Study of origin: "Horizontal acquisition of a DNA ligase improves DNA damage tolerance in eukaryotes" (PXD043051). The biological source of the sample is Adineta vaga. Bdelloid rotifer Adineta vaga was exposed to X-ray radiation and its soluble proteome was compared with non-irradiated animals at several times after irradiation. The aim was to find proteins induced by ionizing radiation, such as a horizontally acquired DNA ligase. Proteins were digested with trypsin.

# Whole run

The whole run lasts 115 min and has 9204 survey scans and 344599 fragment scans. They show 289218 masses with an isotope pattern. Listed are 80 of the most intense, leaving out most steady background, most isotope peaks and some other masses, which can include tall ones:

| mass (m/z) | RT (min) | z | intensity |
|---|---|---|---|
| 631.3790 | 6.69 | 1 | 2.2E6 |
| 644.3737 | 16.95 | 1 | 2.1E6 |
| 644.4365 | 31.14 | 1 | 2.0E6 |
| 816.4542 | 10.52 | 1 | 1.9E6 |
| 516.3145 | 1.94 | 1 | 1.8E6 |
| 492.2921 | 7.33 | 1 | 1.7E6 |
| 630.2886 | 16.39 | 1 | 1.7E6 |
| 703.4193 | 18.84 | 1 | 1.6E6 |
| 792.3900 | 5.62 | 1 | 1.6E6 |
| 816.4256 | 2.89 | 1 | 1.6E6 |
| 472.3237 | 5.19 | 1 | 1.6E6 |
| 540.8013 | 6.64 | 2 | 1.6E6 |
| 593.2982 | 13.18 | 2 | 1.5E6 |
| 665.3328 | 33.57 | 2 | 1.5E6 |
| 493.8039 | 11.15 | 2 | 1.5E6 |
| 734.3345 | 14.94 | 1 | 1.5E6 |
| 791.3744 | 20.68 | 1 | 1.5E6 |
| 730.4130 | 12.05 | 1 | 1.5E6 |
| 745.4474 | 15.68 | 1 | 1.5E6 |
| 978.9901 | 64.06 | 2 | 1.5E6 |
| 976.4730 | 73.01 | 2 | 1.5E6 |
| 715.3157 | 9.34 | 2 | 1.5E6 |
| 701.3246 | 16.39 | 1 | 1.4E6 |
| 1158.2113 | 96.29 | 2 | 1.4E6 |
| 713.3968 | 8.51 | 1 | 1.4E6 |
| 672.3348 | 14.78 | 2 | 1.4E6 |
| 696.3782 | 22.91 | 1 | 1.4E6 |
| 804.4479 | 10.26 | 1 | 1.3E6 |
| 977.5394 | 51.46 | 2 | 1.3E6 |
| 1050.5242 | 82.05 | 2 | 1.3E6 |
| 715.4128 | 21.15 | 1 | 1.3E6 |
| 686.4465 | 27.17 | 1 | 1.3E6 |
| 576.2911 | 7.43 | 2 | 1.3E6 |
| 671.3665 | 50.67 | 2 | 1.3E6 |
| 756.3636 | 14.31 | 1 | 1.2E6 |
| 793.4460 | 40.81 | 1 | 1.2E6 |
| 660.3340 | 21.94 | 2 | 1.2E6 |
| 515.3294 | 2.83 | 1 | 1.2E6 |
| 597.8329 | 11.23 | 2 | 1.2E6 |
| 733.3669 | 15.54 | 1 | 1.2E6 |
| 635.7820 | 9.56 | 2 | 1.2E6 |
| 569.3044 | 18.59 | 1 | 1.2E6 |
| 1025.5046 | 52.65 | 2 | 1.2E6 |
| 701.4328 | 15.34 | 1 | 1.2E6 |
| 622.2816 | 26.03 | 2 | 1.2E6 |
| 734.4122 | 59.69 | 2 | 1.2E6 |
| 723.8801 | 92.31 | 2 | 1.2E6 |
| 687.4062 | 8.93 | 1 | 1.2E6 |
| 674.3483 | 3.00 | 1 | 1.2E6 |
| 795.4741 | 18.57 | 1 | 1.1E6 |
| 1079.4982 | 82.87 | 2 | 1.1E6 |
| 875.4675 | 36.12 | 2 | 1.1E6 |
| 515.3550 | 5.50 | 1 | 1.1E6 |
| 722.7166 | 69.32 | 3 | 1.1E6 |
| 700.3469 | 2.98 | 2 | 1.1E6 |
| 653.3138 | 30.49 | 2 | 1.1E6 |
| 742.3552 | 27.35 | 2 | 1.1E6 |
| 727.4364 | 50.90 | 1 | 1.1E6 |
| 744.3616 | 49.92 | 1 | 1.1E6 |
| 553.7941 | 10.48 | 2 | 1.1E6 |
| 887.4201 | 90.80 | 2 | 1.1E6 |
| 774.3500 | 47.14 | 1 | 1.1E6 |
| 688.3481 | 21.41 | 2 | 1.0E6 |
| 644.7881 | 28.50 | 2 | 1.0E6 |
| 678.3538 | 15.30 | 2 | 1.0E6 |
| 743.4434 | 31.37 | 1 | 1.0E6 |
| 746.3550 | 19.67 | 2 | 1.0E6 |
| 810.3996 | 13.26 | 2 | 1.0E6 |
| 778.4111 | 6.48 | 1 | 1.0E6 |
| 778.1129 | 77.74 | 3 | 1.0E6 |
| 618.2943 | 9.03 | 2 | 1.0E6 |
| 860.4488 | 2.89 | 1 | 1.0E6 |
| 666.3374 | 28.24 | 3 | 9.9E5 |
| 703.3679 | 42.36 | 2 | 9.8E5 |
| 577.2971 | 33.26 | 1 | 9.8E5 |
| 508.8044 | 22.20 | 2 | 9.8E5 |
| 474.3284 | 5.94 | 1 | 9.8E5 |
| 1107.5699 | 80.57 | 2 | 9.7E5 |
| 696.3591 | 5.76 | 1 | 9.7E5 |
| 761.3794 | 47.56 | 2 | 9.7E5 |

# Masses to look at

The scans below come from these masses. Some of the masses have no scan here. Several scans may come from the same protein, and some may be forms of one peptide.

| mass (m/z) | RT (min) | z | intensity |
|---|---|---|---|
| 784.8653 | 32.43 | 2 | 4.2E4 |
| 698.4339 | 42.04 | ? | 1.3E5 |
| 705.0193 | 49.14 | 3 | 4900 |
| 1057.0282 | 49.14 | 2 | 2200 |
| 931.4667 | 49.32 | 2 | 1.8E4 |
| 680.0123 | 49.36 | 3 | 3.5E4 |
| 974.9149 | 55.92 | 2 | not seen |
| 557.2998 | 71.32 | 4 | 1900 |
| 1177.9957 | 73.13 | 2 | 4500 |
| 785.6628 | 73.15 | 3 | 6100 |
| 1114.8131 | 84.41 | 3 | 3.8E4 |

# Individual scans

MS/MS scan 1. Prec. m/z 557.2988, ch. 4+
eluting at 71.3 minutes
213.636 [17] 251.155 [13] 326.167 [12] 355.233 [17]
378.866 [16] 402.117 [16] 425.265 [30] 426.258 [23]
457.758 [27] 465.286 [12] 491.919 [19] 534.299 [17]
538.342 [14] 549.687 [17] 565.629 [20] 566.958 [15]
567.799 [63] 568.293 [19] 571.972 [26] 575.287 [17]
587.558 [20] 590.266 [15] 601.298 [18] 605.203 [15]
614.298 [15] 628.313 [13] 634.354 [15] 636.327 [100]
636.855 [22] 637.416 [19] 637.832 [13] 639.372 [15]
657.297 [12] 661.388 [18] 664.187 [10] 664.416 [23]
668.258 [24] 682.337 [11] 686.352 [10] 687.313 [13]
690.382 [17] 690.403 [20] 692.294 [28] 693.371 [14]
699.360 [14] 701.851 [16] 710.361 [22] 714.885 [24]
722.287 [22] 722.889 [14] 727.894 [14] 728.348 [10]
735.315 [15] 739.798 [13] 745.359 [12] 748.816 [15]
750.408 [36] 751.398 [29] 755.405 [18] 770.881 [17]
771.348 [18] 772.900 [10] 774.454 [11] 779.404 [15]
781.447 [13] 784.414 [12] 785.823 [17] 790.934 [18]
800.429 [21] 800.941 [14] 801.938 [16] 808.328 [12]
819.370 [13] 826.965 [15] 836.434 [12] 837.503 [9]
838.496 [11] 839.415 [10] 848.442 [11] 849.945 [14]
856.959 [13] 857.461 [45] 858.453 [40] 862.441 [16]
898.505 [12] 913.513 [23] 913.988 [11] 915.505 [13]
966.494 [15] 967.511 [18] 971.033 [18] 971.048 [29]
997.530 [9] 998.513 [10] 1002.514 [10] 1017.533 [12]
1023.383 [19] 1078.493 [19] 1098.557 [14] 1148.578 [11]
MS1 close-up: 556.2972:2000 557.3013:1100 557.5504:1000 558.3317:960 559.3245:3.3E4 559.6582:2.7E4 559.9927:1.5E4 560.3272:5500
Candidate: TGELINTLLHHC[Carbamidomethyl]EAVLHLR
Confidence: toss-up, 50%
Runners-up: TGELLNTLLHHC[Carbamidomethyl]EAVLHLR [toss-up, 50%]
Mass alone cannot separate the I and L versions.
Peak labels for the leading candidate: 378.866 y9^3, 425.265 y3, 538.342 y4, 567.799 y9^2, 636.327 y10^2, 637.416 y5, 686.352 b12-H2O^2, 790.934 y13-H2O^2, 837.503 y7, 848.442 y14-NH3^2, 856.959 y14^2, 913.513 y15^2, 997.530 y8, 1017.533 b18-H2O^2

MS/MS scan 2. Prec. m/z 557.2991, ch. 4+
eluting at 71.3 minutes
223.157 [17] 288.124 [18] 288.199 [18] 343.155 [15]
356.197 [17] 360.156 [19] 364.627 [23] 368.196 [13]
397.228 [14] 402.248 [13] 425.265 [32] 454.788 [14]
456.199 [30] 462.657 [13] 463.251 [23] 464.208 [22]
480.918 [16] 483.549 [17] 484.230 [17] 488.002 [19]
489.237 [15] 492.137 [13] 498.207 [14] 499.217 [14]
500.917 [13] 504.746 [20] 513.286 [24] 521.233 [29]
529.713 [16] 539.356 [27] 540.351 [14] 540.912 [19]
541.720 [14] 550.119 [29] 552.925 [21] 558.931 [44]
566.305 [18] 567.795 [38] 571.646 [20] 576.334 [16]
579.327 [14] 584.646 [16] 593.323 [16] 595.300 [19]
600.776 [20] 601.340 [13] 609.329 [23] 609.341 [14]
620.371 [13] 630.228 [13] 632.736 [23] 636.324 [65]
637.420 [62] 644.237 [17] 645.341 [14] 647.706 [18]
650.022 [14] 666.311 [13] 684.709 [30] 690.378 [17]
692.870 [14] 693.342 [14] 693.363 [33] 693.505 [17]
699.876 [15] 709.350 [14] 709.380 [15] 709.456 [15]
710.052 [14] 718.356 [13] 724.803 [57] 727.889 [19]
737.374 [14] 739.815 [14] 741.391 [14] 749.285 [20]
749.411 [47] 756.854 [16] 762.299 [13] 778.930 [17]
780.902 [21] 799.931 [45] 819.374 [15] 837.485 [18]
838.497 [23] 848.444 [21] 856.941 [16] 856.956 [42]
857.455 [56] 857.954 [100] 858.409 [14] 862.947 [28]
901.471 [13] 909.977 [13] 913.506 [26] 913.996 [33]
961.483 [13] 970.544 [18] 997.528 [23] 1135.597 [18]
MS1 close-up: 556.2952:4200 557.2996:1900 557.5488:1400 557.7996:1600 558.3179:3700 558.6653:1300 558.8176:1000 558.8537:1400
Candidate: TGELINTLLHHC[Carbamidomethyl]EAVLHLR
Confidence: toss-up, 50%
Runners-up: TGELLNTLLHHC[Carbamidomethyl]EAVLHLR [toss-up, 50%]
Mass alone cannot separate the I and L versions.
Peak labels for the leading candidate: 288.124 b3, 288.199 y2, 425.265 y3, 567.795 y9^2, 571.646 y14^3, 609.329 y15^3, 636.324 y10^2, 637.420 y5, 692.870 y11^2, 749.411 y12^2, 799.931 y13^2, 837.485 y7, 848.444 y14-NH3^2, 856.956 y14^2, 857.455 y14^2 M+1, 857.954 y14^2 M+2, 901.471 b16^2, 913.506 y15^2, 961.483 b17-NH3^2, 997.528 y8

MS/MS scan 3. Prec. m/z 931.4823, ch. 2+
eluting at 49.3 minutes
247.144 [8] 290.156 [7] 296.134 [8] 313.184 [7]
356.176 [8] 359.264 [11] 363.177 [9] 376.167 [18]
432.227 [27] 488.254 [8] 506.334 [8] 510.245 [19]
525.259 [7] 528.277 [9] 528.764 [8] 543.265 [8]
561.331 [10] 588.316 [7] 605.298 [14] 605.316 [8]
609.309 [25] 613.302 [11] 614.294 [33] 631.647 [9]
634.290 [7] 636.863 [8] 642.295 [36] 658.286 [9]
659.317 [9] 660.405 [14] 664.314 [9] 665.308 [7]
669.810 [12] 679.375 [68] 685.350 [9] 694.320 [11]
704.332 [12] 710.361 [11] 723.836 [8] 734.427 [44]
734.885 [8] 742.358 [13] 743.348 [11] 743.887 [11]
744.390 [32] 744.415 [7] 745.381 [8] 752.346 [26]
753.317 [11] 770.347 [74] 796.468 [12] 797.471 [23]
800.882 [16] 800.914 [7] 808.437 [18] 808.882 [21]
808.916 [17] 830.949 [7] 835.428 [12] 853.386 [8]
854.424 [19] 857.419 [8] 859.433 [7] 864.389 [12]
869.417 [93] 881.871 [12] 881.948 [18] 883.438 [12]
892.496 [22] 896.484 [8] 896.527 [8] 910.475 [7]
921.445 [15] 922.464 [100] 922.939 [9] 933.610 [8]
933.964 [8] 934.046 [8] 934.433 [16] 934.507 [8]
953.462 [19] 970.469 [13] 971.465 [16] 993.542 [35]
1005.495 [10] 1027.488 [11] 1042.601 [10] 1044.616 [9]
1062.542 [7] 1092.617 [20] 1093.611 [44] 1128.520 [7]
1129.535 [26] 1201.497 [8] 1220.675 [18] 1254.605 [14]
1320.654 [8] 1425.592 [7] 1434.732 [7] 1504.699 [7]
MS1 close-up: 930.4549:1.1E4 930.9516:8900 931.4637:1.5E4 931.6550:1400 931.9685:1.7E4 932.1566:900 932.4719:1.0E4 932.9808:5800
Candidate: VFEEHQVTGTPMFIVK
Confidence: near certain, 99%
Runners-up: -
Peak labels: 247.144 b2, 359.264 y3, 376.167 int. PMF, 506.334 y4, 613.302 b11^2, 614.294 a5, 642.295 b5, 669.810 b12-H2O^2, 679.375 y12^2, 734.427 y6, 734.885 y13-H2O^2, 742.358 a6, 743.348 b13-H2O^2, 743.887 y13^2, 752.346 b13^2, 753.317 b6-NH3, 770.347 b6, 808.882 b14^2, 869.417 b7, 881.948 y15^2, 892.496 y8, 922.464 p-H2O^2, 970.469 b8, 993.542 y9, 1027.488 b9, 1092.617 y10, 1128.520 b10, 1220.675 y11

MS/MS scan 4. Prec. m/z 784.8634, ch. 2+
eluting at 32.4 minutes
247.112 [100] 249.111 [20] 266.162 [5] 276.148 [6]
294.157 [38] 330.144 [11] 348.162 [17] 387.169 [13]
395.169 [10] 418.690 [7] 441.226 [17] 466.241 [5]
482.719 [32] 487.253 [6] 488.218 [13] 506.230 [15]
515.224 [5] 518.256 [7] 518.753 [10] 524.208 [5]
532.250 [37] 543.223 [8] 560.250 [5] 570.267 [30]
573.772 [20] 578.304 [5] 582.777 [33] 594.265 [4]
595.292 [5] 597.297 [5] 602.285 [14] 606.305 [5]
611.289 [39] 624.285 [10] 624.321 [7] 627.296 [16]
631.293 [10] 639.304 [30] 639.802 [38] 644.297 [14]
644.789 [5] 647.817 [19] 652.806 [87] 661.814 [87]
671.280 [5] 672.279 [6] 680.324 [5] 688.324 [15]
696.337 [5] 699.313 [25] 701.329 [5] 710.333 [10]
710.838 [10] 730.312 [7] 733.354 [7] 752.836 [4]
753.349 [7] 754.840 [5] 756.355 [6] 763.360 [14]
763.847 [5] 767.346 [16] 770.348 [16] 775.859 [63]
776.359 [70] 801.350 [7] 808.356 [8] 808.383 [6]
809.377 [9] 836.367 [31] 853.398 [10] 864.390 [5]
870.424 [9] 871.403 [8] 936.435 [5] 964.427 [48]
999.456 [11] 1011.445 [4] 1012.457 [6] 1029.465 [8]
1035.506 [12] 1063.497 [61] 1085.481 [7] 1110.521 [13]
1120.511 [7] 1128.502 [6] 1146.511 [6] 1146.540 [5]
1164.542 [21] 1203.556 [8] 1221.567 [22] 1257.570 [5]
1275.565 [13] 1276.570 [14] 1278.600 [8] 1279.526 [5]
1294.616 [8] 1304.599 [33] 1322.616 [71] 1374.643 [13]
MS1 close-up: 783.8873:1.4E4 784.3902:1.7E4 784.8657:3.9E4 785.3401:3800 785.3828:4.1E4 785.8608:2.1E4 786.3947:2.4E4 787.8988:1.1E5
Candidate: GHVFEEHQVTGTPM
Confidence: near certain, 99%
Runners-up: -
Peak labels: 247.112 y2, 266.162 a3, 276.148 b3-H2O, 294.157 b3, 330.144 y3-H2O, 348.162 y3, 387.169 y4-H2O, 395.169 int. EHQ, 418.690 b7^2, 441.226 b4, 466.241 int. HQVT, 482.719 b8^2, 488.218 y5-H2O, 506.230 y5, 524.208 int. EEHQ, 532.250 b9^2, 543.223 int. FEEH, 570.267 b5, 573.772 b10-H2O^2, 582.777 b10^2, 602.285 b11-H2O^2, 611.289 b11^2, 652.806 b12-H2O^2, 661.814 b12^2, 699.313 b6, 701.329 b13-H2O^2, 710.333 b13^2, 710.838 b13^2 M+1, 733.354 y7, 756.355 y13^2, 775.859 p-H2O^2, 776.359 p-NH3^2, 836.367 b7, 853.398 y8-NH3, 870.424 y8, 936.435 a8, 964.427 b8, 999.456 y9, 1035.506 a9, 1063.497 b9, 1128.502 y10, 1146.540 b10-H2O, 1164.542 b10, 1203.556 b11-H2O, 1221.567 b11, 1257.570 y11-H2O, 1275.565 y11, 1276.570 y11 M+1, 1294.616 a12, 1304.599 b12-H2O, 1322.616 b12, 1374.643 y12

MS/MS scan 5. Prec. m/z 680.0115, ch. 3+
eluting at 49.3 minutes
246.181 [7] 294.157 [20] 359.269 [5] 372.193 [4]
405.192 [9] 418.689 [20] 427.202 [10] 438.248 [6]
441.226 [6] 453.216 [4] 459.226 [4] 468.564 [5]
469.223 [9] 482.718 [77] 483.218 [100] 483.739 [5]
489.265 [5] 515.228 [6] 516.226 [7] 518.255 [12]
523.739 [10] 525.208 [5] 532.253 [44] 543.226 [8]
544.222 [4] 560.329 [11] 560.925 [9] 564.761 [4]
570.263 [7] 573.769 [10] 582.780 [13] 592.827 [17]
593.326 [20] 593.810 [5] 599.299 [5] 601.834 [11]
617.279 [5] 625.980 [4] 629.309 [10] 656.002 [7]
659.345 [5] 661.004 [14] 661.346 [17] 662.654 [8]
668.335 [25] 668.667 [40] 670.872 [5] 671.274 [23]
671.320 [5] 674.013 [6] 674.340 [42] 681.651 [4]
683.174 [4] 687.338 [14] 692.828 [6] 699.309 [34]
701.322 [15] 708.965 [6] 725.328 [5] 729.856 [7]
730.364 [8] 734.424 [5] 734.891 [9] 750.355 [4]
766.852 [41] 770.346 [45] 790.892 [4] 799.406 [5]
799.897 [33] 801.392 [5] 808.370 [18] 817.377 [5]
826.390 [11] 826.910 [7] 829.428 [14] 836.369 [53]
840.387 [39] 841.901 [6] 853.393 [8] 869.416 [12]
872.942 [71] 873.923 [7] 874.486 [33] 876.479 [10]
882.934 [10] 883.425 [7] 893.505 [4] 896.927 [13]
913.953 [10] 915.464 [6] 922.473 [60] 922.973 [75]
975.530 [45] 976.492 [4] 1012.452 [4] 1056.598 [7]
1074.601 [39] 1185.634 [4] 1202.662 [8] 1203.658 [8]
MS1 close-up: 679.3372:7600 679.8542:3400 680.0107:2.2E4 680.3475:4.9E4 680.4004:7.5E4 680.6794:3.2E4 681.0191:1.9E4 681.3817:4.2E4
Against scan 3, the neutral mass is about 176.06 Da heavier. Shared peaks include scan 3's y3 and y6. Shifted by that mass, divided by the ion's charge: scan 3's b13^2 to 840.387 (b15^2 here), b14^2 to 896.927 (b16^2 here).
Candidate: GHVFEEHQVTGT[Dehydrated]PMFIVK
Confidence: likely, 75%
Runners-up: GHVFEEHQVT[Dehydrated]GTPMFIVK [long shot, 15%]
Localization is not certain.
Peak labels for the leading candidate: 246.181 y2, 294.157 b3, 359.269 y3, 418.689 b7^2, 441.226 b4, 482.718 b8^2, 523.739 b9-NH3^2, 532.253 b9^2, 570.263 b5, 573.769 b10-H2O^2, 582.780 b10^2, 592.827 y11-H2O^2, 593.326 y11-NH3^2, 601.834 y11^2, 661.004 y17^3, 671.320 a6, 674.013 p-H2O^3, 674.340 p-NH3^3, 699.309 b6, 734.424 y6, 734.891 y13^2, 766.852 b14^2, 790.892 y14-NH3^2, 799.406 y14^2, 808.370 a7, 836.369 b7, 840.387 b15^2, 872.942 y15^2, 874.486 y8, 896.927 b16^2, 913.953 y16-NH3^2, 922.473 y16^2, 922.973 y16^2 M+1, 975.530 y9, 1056.598 y10-H2O, 1074.601 y10, 1185.634 y11-NH3, 1202.662 y11, 1203.658 y11 M+1

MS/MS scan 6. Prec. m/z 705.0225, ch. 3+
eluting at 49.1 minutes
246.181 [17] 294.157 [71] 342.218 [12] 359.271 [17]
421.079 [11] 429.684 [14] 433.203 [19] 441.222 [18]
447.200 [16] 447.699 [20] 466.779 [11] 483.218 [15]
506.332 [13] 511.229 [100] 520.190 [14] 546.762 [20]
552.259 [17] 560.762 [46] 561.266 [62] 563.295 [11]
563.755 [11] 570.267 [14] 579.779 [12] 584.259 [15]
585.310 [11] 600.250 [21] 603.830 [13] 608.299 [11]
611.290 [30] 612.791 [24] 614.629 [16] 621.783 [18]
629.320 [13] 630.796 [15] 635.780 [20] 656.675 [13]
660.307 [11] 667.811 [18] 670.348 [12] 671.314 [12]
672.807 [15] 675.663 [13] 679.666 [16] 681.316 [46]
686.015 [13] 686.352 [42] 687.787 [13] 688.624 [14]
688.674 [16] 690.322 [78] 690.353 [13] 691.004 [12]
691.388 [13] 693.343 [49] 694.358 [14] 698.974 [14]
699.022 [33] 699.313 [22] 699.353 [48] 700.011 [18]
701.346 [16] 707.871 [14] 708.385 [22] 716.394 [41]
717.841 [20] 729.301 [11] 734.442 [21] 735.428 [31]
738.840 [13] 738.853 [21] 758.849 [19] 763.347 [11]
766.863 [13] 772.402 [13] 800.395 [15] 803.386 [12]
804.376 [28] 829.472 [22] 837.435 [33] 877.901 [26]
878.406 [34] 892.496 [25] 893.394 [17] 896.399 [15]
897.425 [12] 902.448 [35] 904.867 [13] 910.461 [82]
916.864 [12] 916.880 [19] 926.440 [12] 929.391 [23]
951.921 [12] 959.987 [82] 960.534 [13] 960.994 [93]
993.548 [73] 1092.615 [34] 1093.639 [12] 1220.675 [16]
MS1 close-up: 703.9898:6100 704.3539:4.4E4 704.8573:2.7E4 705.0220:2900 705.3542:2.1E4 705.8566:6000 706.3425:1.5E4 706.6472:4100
Relative to scan 3, this peptide measures about 251.10 Da heavier. The peaks in common include scan 3's y3, y4, y8, y9, y10 and y11. Moved by the same mass, divided by the ion's charge: that scan's b5 to 893.394 (b7 here), b11^2 to 738.853 (b13^2 here), b13^2 to 877.901 (b15^2 here).
Candidate: GHVFEEH[Carbamidomethyl]QVTGTPMFIVK
Confidence: very likely, 90%
Runners-up: -
Peak labels: 246.181 y2, 294.157 b3, 359.271 y3, 441.222 b4, 447.200 b7^2, 506.332 y4, 511.229 b8^2, 552.259 b5-H2O, 560.762 b9^2, 561.266 b9^2 M+1, 570.267 b5, 611.290 b10^2, 630.796 b11-H2O^2, 671.314 a6, 681.316 b12-H2O^2, 686.015 y17^3, 690.322 b12^2, 699.022 p-H2O^3, 699.313 b6, 699.353 p-NH3^3, 707.871 y12^2, 738.853 b13^2, 772.402 y13^2, 804.376 b14^2, 877.901 b15^2, 878.406 b15^2 M+1, 892.496 y8, 893.394 b7, 910.461 y15^2, 959.987 y16^2, 993.548 y9, 1092.615 y10, 1220.675 y11

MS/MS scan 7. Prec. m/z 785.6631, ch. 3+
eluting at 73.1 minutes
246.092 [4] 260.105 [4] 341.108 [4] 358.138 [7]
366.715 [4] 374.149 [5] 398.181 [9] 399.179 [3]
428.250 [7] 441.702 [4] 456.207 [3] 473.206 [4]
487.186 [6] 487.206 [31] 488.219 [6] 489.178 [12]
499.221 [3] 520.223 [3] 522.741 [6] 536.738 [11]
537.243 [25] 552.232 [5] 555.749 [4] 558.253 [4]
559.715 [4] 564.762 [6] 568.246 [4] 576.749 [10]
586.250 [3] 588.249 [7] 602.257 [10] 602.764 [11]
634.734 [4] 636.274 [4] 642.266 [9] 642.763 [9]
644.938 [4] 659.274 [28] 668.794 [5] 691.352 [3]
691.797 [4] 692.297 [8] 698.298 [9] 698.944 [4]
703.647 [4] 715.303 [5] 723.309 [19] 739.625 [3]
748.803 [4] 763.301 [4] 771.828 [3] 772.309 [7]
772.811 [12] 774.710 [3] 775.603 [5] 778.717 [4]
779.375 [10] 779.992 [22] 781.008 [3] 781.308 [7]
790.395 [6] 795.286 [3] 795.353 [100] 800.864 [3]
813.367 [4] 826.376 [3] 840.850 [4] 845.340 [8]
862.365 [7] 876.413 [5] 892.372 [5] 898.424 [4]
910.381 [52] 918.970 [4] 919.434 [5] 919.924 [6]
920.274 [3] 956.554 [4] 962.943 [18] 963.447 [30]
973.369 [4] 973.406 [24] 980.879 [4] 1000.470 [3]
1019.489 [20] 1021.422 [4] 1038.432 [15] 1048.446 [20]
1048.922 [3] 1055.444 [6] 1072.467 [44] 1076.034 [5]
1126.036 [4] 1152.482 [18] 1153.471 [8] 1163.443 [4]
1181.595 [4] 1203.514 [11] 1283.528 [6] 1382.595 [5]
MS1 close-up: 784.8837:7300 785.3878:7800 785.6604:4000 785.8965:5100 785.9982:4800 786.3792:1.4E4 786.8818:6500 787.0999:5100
Candidate: C[Carbamidomethyl]VFDHWQVMNQDPFDDSSK
Confidence: near certain, 99%
Runners-up: -
Peak labels: 246.092 int. MN, 260.105 b2, 358.138 int. NQD, 374.149 int. MNQ, 398.181 y7^2, 487.206 b7^2, 489.178 int. MNQD, 536.738 b8^2, 576.749 y10^2, 602.257 b9^2, 602.764 b9^2 M+1, 642.266 y11^2, 642.763 y11^2 M+1, 659.274 b10^2, 691.797 y12^2, 698.298 y6, 723.309 b11^2, 771.828 b12-H2O^2, 772.309 b12-NH3^2, 772.811 b12-NH3^2 M+1, 779.992 p-NH3^3, 795.353 y7, 845.340 b6, 892.372 y8-H2O, 910.381 y8, 973.406 b7, 1021.422 y9-NH3, 1038.432 y9, 1048.446 y17^2, 1055.444 b8-NH3, 1072.467 b8, 1152.482 y10, 1203.514 b9, 1283.528 y11, 1382.595 y12

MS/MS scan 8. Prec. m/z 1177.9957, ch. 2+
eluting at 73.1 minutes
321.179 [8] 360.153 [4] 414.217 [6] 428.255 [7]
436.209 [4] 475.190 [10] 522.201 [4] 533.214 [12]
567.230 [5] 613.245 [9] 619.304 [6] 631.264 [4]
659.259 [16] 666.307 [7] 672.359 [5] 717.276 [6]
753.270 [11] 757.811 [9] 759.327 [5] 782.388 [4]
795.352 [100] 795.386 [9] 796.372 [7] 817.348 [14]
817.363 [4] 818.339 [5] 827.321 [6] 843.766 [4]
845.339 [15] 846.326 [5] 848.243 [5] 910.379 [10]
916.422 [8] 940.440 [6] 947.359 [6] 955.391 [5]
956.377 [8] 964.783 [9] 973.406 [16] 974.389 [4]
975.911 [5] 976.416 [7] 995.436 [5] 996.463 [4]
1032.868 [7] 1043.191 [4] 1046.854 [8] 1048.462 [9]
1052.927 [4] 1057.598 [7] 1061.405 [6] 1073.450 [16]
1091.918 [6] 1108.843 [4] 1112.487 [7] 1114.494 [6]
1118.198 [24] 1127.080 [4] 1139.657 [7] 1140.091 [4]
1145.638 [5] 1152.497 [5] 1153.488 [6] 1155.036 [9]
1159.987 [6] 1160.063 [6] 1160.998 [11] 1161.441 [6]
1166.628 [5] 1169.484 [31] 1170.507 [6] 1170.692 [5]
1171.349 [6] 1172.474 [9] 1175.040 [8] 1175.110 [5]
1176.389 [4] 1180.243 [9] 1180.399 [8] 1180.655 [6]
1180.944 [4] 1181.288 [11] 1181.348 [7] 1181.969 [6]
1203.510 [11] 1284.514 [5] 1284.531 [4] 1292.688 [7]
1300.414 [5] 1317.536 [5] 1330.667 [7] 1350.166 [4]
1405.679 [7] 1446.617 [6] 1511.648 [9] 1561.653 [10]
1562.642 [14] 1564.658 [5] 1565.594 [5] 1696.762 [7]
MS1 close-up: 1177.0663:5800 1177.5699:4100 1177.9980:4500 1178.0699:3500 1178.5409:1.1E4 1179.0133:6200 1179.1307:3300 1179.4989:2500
The same neutral mass as scan 7, in a different charge state and at about the same time. The peaks in common include that scan's b6, b7, b9, y7, y8, y10 and y17^2.
Candidate: C[Carbamidomethyl]VFDHWQVMNQDPFDDSSK
Confidence: near certain, 99%
Runners-up: -
Peak labels: 321.179 y3, 360.153 int. DPF, 414.217 int. WQV, 436.209 y4, 522.201 b4, 533.214 y5-H2O, 567.230 int. DHWQ, 631.264 a5, 659.259 b5, 795.352 y7, 817.348 a6, 827.321 b6-H2O, 845.339 b6, 910.379 y8, 955.391 b7-H2O, 956.377 b7-NH3, 973.406 b7, 1048.462 y17^2, 1052.927 b17-NH3^2, 1061.405 b17^2, 1152.497 y10, 1169.484 p-NH3^2, 1203.510 b9, 1317.536 b10

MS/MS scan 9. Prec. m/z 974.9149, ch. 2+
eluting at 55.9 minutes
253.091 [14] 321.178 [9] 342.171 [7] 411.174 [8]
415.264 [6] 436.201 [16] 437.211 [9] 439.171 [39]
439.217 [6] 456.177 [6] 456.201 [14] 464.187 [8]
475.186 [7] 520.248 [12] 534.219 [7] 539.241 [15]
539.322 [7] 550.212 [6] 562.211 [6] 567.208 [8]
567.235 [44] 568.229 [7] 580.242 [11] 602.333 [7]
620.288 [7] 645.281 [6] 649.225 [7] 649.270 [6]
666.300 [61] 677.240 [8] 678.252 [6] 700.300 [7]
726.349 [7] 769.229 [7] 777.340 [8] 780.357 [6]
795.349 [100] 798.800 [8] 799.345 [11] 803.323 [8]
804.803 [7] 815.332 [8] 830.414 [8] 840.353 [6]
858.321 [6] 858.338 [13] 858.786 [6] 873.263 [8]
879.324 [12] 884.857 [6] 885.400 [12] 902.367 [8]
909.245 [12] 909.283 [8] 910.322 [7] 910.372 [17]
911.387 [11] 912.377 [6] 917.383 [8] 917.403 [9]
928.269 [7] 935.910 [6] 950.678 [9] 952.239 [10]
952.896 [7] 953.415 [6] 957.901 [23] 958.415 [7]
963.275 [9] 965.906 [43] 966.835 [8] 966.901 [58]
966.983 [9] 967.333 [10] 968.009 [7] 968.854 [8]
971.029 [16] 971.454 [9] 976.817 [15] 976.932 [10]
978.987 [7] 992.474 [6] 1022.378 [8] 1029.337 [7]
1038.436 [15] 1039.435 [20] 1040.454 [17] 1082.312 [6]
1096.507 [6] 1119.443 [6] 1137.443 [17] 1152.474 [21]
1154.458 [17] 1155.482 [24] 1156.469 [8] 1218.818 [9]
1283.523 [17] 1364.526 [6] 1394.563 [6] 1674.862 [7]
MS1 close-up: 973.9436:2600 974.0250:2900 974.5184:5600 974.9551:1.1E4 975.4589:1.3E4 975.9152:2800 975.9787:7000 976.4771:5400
Compared with scan 7, this peptide measures about 406.15 Da lighter. Recurring here: that scan's y7, y8, y9, y10 and y11. Moved by the same mass: that scan's b8 to 666.300 (b5 here).
Candidate: DHWQVMNQDPFDDSSK
Confidence: near certain, 99%
Runners-up: -
Peak labels: 253.091 b2, 321.178 y3, 411.174 a3, 436.201 y4, 439.171 b3, 550.212 b4-NH3, 562.211 int. PFDDS, 567.235 b4, 568.229 y10-NH3^2, 649.270 b5-NH3, 666.300 b5, 777.340 y7-H2O, 795.349 y7, 840.353 y14-NH3^2, 858.338 b14^2, 910.372 y8, 911.387 b7, 917.403 y15^2, 965.906 p-H2O^2, 1038.436 y9, 1039.435 b8, 1137.443 b9-NH3, 1152.474 y10, 1154.458 b9, 1283.523 y11

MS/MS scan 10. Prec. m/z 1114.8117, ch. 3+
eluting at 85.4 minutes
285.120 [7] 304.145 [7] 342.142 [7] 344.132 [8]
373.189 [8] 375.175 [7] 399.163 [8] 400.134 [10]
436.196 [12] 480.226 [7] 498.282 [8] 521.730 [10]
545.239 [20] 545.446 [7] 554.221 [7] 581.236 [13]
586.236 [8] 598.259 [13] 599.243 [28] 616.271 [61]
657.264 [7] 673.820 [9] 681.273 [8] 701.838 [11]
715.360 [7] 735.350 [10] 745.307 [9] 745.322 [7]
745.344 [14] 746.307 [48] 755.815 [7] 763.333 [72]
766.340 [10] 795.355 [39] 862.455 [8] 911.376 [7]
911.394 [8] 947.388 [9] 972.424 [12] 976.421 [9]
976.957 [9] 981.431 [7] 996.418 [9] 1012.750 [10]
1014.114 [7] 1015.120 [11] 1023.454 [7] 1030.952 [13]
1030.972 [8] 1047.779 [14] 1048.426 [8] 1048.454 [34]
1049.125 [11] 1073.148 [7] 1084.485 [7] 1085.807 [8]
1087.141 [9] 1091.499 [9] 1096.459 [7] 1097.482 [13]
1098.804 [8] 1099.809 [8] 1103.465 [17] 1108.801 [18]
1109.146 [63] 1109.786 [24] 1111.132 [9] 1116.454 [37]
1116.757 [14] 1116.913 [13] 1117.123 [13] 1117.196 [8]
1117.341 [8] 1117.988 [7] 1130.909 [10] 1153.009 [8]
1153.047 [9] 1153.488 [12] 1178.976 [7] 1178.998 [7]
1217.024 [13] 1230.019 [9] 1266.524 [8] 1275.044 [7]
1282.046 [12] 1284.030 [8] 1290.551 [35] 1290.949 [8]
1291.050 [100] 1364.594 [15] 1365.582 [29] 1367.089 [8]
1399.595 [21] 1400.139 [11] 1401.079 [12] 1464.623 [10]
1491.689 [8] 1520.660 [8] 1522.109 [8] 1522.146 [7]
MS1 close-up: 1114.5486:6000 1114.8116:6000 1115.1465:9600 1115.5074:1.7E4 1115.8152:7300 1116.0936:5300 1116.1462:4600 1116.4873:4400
Against scan 7, the neutral mass is about 987.45 Da heavier. Recurring here: scan 7's y7 and y17^2. Shifted by that mass, divided by the ion's charge: scan 7's b10^2 to 1153.009 (b20^2 here), b11^2 to 1217.024 (b21^2 here).
Candidate: SNTGGQAFPQC[Carbamidomethyl]VFDHWQVMNQDPFDDSSK
Confidence: very likely, 90%
Runners-up: -
Peak labels: 285.120 b3-H2O, 304.145 y3-NH3, 342.142 b4-H2O, 373.189 int. FPQ, 399.163 b5-H2O, 436.196 y4, 545.239 b6, 598.259 b7-H2O, 599.243 b7-NH3, 616.271 b7, 681.273 y6-NH3, 745.322 b8-H2O, 746.307 b8-NH3, 755.815 y13^2, 763.333 b8, 795.355 y7, 972.424 b17-NH3^2, 1014.114 y26^3, 1048.454 y17^2, 1085.807 y28^3, 1108.801 p-H2O^3, 1109.146 p-NH3^3, 1153.009 b20^2, 1217.024 b21^2, 1282.046 y21-NH3^2, 1290.551 y21^2, 1291.050 y21^2 M+1, 1364.594 y12-H2O, 1365.582 y12-NH3, 1399.595 y23^2, 1520.660 y26^2

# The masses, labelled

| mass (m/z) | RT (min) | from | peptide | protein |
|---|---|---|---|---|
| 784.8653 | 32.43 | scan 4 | GHVFEEHQVTGTPM | Tr-type G domain-containing protein (A0A814UJL4) |
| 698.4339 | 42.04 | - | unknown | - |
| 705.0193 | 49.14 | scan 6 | GHVFEEH[Carbamidomethyl]QVTGTPMFIVK | Tr-type G domain-containing protein (A0A814UJL4) |
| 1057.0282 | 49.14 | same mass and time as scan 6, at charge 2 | GHVFEEH[Carbamidomethyl]QVTGTPMFIVK | Tr-type G domain-containing protein (A0A814UJL4) |
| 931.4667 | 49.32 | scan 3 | VFEEHQVTGTPMFIVK | Tr-type G domain-containing protein (A0A814UJL4) |
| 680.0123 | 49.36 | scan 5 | GHVFEEHQVTGT[Dehydrated]PMFIVK (site uncertain) | Tr-type G domain-containing protein (A0A814UJL4) |
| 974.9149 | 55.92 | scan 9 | DHWQVMNQDPFDDSSK | Tr-type G domain-containing protein (A0A814UJL4) |
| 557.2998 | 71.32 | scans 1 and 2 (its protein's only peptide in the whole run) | TGELINTLLHHC[Carbamidomethyl]EAVLHLR (I or L uncertain) | Beta-transducin repeat (B5AH82) (rests on one peptide) |
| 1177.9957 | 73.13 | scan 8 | C[Carbamidomethyl]VFDHWQVMNQDPFDDSSK | Tr-type G domain-containing protein (A0A814UJL4) |
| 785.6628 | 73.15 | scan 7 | C[Carbamidomethyl]VFDHWQVMNQDPFDDSSK | Tr-type G domain-containing protein (A0A814UJL4) |
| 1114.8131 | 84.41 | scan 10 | SNTGGQAFPQC[Carbamidomethyl]VFDHWQVMNQDPFDDSSK | Tr-type G domain-containing protein (A0A814UJL4) |

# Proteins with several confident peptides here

- Scans 3, 4, 5, 6, 7, 8, 9 and 10: 6 peptides of Tr-type G domain-containing protein (IZO911_LOCUS27086, A0A814UJL4, Adineta steineri). These scans cover residues 755-772 and 789-817 of its 845 residues.